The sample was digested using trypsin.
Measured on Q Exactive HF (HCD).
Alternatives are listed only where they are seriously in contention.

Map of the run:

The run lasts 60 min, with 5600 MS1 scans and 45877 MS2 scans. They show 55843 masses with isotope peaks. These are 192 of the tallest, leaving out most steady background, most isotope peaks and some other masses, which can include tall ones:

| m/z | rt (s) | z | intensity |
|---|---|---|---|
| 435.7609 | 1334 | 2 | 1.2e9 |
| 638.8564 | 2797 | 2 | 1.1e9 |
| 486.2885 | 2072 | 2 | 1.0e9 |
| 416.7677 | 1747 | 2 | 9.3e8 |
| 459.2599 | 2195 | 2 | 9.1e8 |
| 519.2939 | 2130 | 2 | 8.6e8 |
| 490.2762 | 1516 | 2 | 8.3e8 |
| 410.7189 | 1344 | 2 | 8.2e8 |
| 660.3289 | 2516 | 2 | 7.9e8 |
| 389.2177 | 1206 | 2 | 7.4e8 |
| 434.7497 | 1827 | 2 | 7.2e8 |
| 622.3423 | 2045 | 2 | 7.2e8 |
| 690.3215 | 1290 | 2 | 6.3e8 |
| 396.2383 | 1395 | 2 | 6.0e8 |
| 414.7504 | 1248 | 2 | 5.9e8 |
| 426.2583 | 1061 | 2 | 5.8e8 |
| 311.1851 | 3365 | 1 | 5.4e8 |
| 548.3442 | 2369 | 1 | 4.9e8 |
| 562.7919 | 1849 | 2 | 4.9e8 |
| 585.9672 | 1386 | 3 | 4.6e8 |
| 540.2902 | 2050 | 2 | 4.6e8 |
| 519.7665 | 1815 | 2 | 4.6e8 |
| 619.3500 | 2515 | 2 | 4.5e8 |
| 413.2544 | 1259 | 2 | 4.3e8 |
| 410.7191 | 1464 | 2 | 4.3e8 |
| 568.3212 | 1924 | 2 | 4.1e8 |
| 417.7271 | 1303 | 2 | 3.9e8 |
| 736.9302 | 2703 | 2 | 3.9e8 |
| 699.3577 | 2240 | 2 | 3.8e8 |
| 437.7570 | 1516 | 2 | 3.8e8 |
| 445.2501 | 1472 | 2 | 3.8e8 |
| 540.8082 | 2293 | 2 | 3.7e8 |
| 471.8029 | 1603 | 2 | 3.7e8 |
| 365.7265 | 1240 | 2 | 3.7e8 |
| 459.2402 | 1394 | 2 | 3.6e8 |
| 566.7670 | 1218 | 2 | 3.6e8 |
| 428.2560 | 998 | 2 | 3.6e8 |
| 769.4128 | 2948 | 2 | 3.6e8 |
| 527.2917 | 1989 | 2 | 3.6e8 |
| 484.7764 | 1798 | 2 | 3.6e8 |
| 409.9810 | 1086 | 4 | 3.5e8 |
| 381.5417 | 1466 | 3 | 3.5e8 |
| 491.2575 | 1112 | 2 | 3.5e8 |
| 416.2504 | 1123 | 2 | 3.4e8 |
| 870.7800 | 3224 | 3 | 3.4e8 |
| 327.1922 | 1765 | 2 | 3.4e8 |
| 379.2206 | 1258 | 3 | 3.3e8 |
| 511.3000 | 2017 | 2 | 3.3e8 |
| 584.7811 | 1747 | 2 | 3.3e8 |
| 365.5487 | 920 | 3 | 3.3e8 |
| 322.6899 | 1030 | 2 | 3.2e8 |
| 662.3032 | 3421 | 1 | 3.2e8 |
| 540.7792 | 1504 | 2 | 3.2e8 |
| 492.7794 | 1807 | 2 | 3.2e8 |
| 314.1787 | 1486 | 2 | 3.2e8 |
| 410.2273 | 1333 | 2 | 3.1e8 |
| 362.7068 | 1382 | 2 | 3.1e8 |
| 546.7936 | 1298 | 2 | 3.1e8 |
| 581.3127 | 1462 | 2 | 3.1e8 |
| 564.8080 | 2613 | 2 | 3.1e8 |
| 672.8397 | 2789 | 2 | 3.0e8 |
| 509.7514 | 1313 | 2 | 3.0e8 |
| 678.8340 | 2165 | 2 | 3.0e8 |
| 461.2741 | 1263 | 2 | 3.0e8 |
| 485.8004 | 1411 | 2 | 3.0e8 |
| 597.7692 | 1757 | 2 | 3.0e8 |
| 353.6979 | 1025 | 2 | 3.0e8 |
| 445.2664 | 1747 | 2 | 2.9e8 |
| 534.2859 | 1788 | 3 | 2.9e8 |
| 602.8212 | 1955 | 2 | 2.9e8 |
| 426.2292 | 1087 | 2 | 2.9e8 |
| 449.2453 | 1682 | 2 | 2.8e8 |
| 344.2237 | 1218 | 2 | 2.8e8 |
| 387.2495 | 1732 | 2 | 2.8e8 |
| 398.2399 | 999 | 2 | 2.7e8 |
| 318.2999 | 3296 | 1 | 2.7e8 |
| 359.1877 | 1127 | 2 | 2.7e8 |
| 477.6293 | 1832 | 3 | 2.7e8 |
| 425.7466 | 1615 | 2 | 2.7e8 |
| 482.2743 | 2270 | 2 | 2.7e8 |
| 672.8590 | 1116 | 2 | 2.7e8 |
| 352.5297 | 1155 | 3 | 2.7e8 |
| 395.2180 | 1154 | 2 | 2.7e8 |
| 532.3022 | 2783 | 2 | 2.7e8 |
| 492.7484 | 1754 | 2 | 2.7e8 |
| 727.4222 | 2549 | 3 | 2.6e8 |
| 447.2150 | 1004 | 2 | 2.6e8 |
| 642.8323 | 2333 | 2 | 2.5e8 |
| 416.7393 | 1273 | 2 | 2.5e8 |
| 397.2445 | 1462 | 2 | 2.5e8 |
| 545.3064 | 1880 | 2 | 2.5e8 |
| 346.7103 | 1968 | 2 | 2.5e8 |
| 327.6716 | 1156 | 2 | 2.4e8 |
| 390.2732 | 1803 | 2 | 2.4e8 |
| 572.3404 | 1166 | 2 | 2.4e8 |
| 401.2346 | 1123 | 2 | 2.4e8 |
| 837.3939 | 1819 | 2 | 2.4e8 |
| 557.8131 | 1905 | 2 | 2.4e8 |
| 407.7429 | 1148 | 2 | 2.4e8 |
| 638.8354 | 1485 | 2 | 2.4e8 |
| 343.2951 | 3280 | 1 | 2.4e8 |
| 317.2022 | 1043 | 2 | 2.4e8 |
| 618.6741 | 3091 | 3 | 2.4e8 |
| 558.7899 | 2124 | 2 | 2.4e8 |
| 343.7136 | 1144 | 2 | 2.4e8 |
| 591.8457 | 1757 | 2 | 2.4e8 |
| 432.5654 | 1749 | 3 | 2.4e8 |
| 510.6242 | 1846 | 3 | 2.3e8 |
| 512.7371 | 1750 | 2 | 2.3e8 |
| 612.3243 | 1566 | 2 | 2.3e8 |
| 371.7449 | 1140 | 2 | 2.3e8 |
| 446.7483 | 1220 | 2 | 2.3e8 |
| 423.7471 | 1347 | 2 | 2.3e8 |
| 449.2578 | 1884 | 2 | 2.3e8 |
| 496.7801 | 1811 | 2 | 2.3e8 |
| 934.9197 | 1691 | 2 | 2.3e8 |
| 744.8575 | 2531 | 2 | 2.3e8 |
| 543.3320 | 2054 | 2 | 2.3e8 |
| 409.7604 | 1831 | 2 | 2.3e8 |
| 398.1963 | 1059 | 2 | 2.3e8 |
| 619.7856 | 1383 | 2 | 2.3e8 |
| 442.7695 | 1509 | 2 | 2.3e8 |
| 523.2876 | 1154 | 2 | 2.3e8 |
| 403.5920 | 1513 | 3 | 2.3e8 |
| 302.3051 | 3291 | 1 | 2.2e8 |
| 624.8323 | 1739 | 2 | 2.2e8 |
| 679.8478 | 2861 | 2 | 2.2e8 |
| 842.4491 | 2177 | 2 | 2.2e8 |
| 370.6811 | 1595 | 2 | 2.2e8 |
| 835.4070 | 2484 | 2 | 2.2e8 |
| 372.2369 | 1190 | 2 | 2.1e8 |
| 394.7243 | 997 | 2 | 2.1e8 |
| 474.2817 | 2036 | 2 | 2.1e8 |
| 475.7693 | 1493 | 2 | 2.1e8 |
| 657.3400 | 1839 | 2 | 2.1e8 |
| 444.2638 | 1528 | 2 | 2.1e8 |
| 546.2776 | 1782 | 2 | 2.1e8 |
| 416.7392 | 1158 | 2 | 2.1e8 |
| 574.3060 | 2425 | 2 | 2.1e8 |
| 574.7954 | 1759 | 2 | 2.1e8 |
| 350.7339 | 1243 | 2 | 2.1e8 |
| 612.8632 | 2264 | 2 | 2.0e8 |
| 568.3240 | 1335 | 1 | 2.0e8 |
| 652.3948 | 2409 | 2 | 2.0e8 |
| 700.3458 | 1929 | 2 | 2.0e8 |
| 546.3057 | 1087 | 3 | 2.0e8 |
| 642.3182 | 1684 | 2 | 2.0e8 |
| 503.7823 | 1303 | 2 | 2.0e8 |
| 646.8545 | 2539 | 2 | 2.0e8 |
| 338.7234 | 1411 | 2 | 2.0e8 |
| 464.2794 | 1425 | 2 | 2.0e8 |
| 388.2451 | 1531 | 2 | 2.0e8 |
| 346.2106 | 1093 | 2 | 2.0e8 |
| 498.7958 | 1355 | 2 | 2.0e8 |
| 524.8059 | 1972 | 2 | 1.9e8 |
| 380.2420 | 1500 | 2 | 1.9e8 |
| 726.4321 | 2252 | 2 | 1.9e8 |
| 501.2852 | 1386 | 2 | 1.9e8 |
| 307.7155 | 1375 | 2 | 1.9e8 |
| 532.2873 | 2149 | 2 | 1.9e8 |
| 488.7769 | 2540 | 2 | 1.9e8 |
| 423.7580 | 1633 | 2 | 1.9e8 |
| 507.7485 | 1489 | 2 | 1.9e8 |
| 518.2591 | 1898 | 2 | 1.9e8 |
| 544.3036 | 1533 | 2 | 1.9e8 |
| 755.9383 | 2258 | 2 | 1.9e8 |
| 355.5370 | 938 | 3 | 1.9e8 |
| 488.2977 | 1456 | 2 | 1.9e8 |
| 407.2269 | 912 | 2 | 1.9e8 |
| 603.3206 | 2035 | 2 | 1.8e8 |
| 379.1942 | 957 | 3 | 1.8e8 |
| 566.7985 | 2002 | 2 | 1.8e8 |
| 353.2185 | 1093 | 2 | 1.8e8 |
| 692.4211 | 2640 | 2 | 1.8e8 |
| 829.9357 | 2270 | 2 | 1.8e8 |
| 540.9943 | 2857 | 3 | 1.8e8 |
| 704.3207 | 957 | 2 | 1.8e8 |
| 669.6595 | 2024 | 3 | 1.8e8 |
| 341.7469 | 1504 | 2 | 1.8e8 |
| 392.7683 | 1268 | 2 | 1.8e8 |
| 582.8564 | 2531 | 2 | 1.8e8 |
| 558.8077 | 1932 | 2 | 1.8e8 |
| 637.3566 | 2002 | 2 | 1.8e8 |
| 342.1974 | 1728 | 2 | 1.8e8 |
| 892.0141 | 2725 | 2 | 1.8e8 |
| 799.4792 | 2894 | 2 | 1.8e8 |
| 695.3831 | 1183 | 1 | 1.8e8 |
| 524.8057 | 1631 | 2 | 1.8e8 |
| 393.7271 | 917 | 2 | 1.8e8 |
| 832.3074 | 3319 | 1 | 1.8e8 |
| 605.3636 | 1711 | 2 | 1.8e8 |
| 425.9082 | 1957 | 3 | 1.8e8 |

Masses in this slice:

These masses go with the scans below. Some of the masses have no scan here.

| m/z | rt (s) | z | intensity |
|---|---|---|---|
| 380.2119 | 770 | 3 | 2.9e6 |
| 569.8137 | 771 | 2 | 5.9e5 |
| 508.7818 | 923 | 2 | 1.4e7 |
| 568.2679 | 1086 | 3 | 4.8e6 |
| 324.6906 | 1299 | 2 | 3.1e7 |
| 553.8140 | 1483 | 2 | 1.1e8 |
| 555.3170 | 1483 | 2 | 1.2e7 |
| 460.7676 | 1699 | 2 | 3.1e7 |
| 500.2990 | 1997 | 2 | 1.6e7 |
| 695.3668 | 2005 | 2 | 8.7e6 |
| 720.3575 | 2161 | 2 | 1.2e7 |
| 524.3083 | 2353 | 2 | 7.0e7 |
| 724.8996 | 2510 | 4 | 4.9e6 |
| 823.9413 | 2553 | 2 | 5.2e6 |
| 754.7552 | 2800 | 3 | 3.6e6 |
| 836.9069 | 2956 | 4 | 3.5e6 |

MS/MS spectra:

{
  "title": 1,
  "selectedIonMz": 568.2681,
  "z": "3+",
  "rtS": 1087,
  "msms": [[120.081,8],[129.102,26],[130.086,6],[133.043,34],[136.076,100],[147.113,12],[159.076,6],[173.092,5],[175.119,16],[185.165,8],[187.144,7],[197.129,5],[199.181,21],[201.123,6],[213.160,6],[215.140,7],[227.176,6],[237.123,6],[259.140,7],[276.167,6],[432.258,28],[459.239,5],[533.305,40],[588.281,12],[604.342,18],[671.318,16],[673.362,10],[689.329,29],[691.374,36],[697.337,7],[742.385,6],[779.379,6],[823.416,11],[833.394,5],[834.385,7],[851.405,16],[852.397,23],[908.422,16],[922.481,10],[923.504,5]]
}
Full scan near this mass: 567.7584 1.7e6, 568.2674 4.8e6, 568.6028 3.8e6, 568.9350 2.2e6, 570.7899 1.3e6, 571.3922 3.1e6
Marked peaks:
175.119,y1
276.167,y2
432.258,y4
533.305,y5
604.342,y6
691.374,y7
851.405,y8
459.239,b4
588.281,b5
689.329,b6
852.397,b7
259.140,y2-NH3
673.362,y7-H2O
833.394,y8-H2O
671.318,b6-H2O
834.385,b7-H2O
159.076,int SA
173.092,int AT
201.123,int VT
133.043,imm. C(cam)
136.076,imm. Y
ID: KGC[Carbamidomethyl]LETYC[Carbamidomethyl]SATGVTR (very high, 99%)

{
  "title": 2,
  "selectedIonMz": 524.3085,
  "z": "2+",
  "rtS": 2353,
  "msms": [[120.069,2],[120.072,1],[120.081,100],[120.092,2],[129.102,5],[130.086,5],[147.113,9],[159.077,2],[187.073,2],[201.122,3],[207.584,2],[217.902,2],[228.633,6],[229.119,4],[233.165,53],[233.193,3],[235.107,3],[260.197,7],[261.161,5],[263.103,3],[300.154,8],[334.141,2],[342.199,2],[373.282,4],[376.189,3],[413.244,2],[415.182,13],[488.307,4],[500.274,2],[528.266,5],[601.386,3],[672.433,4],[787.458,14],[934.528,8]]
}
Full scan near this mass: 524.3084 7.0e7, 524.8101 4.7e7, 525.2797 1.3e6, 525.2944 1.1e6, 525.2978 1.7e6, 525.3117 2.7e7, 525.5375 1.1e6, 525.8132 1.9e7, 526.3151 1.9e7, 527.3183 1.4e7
Marked peaks:
147.113,y1
260.197,y2
373.282,y3
488.307,y4
601.386,y5
672.433,y6
787.458,y7
934.528,y8
261.161,b2
376.189,b3
129.102,y1-H2O
130.086,y1-NH3
233.165,a2
159.077,int DA-CO
187.073,int DA
201.122,int ID-CO
229.119,int ID
235.107,int FD-CO
263.103,int FD
300.154,int DAI
334.141,int FDA
413.244,int AIDI
415.182,int DAID
120.081,imm. F
ID: LFDAIDIIK (very high, 99%)

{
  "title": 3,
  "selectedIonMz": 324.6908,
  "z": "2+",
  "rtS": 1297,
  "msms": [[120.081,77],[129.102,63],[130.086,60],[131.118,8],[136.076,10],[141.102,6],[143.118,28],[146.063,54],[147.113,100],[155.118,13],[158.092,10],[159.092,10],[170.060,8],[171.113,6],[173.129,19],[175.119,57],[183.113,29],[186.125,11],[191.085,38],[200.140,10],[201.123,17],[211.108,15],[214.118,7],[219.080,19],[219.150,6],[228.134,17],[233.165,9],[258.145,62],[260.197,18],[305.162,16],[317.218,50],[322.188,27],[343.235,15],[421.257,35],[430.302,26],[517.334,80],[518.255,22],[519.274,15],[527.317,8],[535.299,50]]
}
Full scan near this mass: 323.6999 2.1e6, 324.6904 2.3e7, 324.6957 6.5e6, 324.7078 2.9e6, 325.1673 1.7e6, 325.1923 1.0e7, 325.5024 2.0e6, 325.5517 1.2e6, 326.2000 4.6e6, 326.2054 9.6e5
Marked peaks: no assignments
ID: not identified

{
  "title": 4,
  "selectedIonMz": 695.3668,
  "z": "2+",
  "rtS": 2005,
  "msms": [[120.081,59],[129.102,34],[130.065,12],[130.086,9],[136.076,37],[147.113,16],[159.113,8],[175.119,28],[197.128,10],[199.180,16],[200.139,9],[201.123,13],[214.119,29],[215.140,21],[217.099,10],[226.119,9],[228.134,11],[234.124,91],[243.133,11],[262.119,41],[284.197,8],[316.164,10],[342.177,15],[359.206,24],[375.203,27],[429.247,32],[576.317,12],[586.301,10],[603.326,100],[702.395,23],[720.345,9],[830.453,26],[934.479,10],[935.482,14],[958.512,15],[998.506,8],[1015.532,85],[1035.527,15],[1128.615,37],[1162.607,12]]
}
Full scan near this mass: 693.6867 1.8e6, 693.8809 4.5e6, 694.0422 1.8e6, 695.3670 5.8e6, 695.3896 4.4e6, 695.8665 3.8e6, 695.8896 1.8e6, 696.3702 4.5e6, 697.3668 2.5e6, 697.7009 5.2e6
Marked peaks:
175.119,y1
359.206,y3
603.326,y5
702.395,y6
830.453,y7
958.512,y8
1015.532,y9
1128.615,y10
262.119,b2
375.203,b3
342.177,y3-NH3
586.301,y5-NH3
998.506,y9-NH3
234.124,a2
197.128,int VP
200.139,int QV-CO
228.134,int QV
120.081,imm. F
ID: NFLGQQVPFPSR (very high, 99%)

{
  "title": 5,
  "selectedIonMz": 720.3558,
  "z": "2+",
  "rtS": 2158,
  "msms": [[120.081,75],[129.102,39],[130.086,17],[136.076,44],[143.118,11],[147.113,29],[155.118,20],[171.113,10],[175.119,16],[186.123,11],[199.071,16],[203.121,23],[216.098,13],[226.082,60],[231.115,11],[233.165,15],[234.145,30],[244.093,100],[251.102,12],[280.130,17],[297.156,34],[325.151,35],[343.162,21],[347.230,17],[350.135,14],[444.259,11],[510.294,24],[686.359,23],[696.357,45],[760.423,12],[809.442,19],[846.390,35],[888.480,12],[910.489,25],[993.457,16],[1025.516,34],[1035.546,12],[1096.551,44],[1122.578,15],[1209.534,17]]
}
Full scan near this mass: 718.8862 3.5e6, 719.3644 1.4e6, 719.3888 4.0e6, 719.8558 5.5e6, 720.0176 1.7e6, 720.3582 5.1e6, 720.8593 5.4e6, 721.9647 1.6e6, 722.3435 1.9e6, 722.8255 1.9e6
Marked peaks:
147.113,y1
234.145,y2
347.230,y3
510.294,y4
696.357,y6
809.442,y7
910.489,y8
1025.516,y9
1096.551,y10
244.093,b2
343.162,b3
129.102,y1-H2O
130.086,y1-NH3
226.082,b2-H2O
325.151,b3-H2O
216.098,a2
143.118,int VA-CO
171.113,int VA
350.135,int GEY
136.076,imm. Y
ID: ENVADTLGEYLSK isolated at M+1 (very high, 99%)

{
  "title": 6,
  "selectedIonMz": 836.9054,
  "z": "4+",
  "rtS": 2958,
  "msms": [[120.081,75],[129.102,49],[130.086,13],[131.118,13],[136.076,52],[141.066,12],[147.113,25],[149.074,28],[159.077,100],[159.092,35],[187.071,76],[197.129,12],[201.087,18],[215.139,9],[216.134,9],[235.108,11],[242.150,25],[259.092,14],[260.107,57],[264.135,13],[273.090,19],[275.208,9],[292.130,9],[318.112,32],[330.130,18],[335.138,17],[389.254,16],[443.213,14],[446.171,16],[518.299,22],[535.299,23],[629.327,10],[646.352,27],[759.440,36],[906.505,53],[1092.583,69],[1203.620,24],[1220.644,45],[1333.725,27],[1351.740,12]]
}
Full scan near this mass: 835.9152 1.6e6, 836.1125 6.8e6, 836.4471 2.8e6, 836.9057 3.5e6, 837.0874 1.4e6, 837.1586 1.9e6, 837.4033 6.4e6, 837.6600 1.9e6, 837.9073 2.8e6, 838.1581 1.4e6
Marked peaks:
147.113,y1
275.208,y2
389.254,y3
518.299,y4
646.352,y5
759.440,y6
906.505,y7
1092.583,y8
1220.644,y9
1333.725,y10
187.071,b2
318.112,b3
446.171,b4
129.102,y1-H2O
130.086,y1-NH3
629.327,y5-NH3
1203.620,y9-NH3
159.077,a2
201.087,int AE
216.134,int SK
235.108,int YA
242.150,int LQ
259.092,int EE
260.107,int MQ
264.135,int QY-CO
292.130,int QY
330.130,int AEE
443.213,int ELAE
120.081,imm. F
136.076,imm. Y
159.092,imm. W
ID: DAMQYASESKDTELAEELLQWFLQENKK (high, 90%)

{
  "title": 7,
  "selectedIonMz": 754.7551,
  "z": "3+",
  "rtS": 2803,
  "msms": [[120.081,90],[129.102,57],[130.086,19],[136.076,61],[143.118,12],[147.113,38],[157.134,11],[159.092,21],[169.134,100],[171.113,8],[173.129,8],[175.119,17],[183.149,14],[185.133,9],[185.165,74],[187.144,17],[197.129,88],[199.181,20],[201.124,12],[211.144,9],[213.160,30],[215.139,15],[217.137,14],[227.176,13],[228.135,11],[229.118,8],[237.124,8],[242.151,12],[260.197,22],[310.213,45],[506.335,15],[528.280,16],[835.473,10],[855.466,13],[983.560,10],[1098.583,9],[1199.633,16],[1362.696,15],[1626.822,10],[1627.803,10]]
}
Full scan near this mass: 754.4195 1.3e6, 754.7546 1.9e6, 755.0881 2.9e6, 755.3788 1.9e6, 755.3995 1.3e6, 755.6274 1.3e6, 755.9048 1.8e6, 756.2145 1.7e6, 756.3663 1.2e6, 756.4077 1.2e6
Marked peaks:
147.113,y1
260.197,y2
506.335,y4
855.466,y7
983.560,y8
1098.583,y9
1199.633,y10
1362.696,y11
1626.822,y13
213.160,b2
310.213,b3
129.102,y1-H2O
130.086,y1-NH3
185.165,a2
169.134,int PV-CO
183.149,int LP-CO
187.144,int IT-CO
197.129,int PV
199.181,int II-CO
211.144,int LP
215.139,int IT
227.176,int II
120.081,imm. F
136.076,imm. Y
ID: VLPVIITYYTDKSFDFVIK isolated at M+1 (very high, 99%)

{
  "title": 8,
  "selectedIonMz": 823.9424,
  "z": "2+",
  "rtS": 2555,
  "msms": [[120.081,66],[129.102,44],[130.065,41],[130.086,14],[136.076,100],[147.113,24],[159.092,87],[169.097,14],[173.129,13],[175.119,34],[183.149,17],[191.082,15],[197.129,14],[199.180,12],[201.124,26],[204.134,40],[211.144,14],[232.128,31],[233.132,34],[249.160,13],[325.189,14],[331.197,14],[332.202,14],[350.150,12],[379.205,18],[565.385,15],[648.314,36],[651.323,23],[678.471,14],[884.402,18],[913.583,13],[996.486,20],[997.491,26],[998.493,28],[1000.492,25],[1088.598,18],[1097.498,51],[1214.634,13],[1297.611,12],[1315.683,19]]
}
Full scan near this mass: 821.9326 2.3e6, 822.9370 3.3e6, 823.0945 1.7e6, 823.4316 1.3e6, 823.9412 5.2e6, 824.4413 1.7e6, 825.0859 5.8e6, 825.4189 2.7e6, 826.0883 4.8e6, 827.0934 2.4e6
Marked peaks: no assignments
ID: none found

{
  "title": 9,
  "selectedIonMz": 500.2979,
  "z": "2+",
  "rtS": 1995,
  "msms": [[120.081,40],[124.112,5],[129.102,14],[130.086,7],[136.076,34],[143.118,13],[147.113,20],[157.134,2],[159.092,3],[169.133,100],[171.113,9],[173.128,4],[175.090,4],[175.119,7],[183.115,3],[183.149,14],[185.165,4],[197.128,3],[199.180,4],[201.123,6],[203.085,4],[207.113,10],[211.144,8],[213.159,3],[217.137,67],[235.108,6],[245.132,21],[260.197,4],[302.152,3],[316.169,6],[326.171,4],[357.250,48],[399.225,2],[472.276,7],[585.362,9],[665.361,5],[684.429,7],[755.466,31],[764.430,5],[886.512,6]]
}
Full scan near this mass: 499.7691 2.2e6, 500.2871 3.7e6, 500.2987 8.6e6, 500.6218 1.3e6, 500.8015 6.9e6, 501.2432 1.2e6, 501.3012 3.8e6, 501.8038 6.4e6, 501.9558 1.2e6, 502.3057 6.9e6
Marked peaks:
147.113,y1
260.197,y2
357.250,y3
472.276,y4
585.362,y5
684.429,y6
755.466,y7
886.512,y8
245.132,b2
316.169,b3
129.102,y1-H2O
130.086,y1-NH3
217.137,a2
143.118,int AV-CO
171.113,int AV
175.090,int MA-CO
183.149,int PI-CO
185.165,int VL-CO
203.085,int MA
211.144,int PI
213.159,int VL
302.152,int MAV
326.171,int LDP
399.225,int AVLD
ID: LMAVLDPIK (low, 50%) / IMAVLDPIK (very low, 25%) / LMAVLDPLK (very low, 25%)
Mass alone cannot separate the I and L versions.

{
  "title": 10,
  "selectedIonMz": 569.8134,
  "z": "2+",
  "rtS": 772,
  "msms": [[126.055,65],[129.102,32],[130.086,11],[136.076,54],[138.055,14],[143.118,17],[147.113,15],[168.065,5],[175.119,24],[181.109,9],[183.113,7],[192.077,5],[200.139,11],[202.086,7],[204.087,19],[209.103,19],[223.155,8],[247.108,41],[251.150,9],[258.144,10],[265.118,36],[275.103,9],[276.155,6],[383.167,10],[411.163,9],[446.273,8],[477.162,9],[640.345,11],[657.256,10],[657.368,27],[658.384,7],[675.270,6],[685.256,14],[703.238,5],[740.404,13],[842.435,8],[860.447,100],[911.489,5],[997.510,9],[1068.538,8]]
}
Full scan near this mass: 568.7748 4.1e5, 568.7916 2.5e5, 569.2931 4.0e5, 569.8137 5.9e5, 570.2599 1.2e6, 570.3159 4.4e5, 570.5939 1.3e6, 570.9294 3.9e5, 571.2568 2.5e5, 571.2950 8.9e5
Marked peaks:
147.113,y1
640.345,y5
911.489,y8
129.102,y1-H2O
130.086,y1-NH3
258.144,y2-NH3
200.139,a2
ID: QVLGTHVEQK (high, 90%)

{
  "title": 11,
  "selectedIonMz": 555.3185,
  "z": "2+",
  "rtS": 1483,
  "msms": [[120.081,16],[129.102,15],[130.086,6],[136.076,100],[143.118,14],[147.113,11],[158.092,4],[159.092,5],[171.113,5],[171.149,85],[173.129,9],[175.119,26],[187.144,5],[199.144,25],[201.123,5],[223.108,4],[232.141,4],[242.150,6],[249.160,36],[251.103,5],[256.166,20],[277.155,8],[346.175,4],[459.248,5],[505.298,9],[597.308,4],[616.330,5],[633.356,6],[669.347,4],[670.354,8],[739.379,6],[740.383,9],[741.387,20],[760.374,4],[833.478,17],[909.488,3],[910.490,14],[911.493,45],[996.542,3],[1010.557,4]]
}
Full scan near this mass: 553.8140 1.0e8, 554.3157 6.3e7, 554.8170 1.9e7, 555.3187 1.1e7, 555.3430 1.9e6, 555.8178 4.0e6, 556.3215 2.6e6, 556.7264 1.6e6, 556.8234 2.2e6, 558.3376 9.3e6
Marked peaks:
147.113,y1
505.298,y5
633.356,y6
833.478,y8
996.542,y9
277.155,b2
129.102,y1-H2O
130.086,y1-NH3
616.330,y6-NH3
346.175,b3-H2O
249.160,a2
136.076,imm. Y
ID: LYSIQGTSLK (moderate, 75%)

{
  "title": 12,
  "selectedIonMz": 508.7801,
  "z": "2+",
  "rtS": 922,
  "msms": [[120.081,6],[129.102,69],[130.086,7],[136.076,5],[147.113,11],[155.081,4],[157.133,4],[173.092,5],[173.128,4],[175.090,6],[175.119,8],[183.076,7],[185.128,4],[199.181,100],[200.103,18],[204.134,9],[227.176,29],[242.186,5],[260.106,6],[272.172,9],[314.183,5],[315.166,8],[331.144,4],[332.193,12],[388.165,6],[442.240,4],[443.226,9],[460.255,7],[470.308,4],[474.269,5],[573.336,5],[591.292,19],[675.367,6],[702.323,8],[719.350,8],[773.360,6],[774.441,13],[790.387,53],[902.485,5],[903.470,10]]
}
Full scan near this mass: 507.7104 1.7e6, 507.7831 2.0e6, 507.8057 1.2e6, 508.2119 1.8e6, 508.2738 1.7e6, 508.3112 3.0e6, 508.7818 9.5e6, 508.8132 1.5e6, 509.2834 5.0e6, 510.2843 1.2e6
Marked peaks:
147.113,y1
204.134,y2
332.193,y3
460.255,y4
591.292,y5
719.350,y6
790.387,y7
903.470,y8
227.176,b2
129.102,y1-H2O
130.086,y1-NH3
314.183,y3-H2O
315.166,y3-NH3
442.240,y4-H2O
443.226,y4-NH3
702.323,y6-NH3
773.360,y7-NH3
199.181,a2
157.133,int IA-CO
185.128,int IA
200.103,int AQ
260.106,int QM
331.144,int AQM
388.165,int QMQ
ID: IIAQMQQGK (very high, 99%)

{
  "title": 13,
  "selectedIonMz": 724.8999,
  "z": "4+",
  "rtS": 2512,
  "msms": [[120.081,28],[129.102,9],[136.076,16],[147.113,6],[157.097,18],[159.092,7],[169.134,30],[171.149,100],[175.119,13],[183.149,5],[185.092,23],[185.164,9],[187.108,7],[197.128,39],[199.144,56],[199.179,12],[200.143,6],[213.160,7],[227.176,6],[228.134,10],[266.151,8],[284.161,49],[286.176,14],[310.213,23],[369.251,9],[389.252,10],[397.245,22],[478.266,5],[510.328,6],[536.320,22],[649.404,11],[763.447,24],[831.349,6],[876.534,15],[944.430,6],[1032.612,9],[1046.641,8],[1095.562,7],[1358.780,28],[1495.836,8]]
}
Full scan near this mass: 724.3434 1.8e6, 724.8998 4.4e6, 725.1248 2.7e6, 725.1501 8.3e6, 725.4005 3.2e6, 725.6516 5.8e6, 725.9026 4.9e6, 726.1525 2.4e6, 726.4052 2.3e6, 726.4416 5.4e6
Marked peaks:
175.119,y1
389.252,y3
536.320,y4
649.404,y5
763.447,y6
876.534,y7
1046.641,y9
1358.780,y12
1495.836,y13
199.144,b2
286.176,b3
171.149,a2
157.097,int SP-CO
169.134,int PV-CO
185.092,int SP
185.164,int VI-CO
187.108,int VS
197.128,int PV
199.179,int II-CO
213.160,int VI
227.176,int II
228.134,int IN
266.151,int VSP-H2O
284.161,int VSP
310.213,int PVI
397.245,int SPVI
120.081,imm. F
ID: VVSPVIINAGDGAHAHPSQGLLNLFTIR (high, 90%)

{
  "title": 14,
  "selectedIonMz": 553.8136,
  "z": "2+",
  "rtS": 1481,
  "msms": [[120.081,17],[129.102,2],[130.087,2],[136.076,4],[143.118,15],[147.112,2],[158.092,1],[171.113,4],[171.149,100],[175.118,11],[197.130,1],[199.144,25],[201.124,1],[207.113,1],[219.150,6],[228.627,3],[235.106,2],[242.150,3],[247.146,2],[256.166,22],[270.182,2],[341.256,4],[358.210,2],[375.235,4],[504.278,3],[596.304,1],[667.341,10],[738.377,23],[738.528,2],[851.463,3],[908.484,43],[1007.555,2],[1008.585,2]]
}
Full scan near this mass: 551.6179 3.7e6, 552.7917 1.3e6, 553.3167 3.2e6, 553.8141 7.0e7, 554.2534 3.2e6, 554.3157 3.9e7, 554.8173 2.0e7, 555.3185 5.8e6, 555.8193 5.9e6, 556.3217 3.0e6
Marked peaks:
175.118,y1
375.235,y3
504.278,y4
667.341,y5
738.377,y6
851.463,y7
908.484,y8
1007.555,y9
199.144,b2
256.166,b3
158.092,y1-NH3
358.210,y3-NH3
171.149,a2
143.118,int GI-CO
171.113,int GI
201.124,int TV
207.113,int AY-CO
235.106,int AY
242.150,int GIA
270.182,int VGI
136.076,imm. Y
ID: VVGIAYETVR (very high, 99%)

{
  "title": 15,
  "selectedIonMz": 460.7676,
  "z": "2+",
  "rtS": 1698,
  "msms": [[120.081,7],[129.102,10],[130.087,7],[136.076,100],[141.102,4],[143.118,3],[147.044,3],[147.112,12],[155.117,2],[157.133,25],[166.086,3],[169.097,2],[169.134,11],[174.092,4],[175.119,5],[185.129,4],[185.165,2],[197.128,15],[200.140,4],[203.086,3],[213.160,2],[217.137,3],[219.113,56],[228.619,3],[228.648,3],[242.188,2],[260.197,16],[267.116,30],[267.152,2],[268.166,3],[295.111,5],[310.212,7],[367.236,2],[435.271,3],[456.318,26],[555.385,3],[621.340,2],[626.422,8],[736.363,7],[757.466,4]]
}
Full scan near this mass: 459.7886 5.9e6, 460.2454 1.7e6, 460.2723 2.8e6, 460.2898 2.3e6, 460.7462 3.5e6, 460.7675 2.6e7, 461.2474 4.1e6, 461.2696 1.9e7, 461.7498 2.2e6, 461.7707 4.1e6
Marked peaks:
147.112,y1
260.197,y2
456.318,y4
555.385,y5
626.422,y6
757.466,y7
295.111,b2
129.102,y1-H2O
130.087,y1-NH3
242.188,y2-H2O
267.116,a2
169.134,int VP-CO
185.165,int VI-CO
197.128,int VP
203.086,int MA
213.160,int VI
268.166,int AVP
310.212,int PVI
367.236,int AVPV
136.076,imm. Y
ID: YMAVPVIK (very high, 99%)

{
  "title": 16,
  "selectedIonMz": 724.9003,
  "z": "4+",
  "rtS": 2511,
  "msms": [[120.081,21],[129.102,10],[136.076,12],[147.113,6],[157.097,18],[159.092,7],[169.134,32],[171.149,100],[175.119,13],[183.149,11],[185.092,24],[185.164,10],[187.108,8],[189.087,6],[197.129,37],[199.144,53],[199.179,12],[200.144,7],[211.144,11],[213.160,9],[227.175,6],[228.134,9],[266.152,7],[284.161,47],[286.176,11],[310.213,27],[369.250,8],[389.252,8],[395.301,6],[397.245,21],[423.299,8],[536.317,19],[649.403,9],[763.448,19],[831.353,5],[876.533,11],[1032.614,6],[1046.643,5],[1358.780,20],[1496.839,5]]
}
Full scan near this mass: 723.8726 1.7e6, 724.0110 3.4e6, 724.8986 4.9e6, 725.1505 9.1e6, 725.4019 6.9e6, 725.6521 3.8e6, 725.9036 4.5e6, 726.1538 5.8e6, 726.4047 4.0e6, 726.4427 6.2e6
The same precursor as scan 13 and at about the same time. Shared peaks include scan 13's y1, y3, y4, y5, y6, y7, y9 and y12.
Marked peaks:
175.119,y1
389.252,y3
536.317,y4
649.403,y5
763.448,y6
876.533,y7
1046.643,y9
1358.780,y12
199.144,b2
286.176,b3
171.149,a2
157.097,int SP-CO
169.134,int PV-CO
185.092,int SP
185.164,int VI-CO
187.108,int VS
197.129,int PV
199.179,int II-CO
213.160,int VI
227.175,int II
228.134,int IN
266.152,int VSP-H2O
284.161,int VSP
310.213,int PVI
397.245,int SPVI
423.299,int PVII
120.081,imm. F
ID: VVSPVIINAGDGAHAHPSQGLLNLFTIR (high, 90%)

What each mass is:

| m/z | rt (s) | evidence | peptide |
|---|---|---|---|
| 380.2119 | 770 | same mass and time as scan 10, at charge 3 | QVLGTHVEQK |
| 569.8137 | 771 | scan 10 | QVLGTHVEQK |
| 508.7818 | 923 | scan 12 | IIAQMQQGK |
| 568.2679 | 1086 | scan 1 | KGC[Carbamidomethyl]LETYC[Carbamidomethyl]SATGVTR |
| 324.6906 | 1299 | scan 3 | unknown |
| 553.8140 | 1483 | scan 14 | VVGIAYETVR |
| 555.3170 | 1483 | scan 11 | LYSIQGTSLK (uncertain) |
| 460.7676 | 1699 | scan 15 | YMAVPVIK |
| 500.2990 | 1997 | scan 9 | LMAVLDPIK (I or L uncertain) |
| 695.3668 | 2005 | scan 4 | NFLGQQVPFPSR |
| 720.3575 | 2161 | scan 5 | ENVADTLGEYLSK isolated at M+1 |
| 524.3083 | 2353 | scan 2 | LFDAIDIIK |
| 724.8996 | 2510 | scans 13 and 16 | VVSPVIINAGDGAHAHPSQGLLNLFTIR |
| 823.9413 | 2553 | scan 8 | unknown |
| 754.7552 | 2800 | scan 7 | VLPVIITYYTDKSFDFVIK isolated at M+1 |
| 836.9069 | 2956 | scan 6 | DAMQYASESKDTELAEELLQWFLQENKK |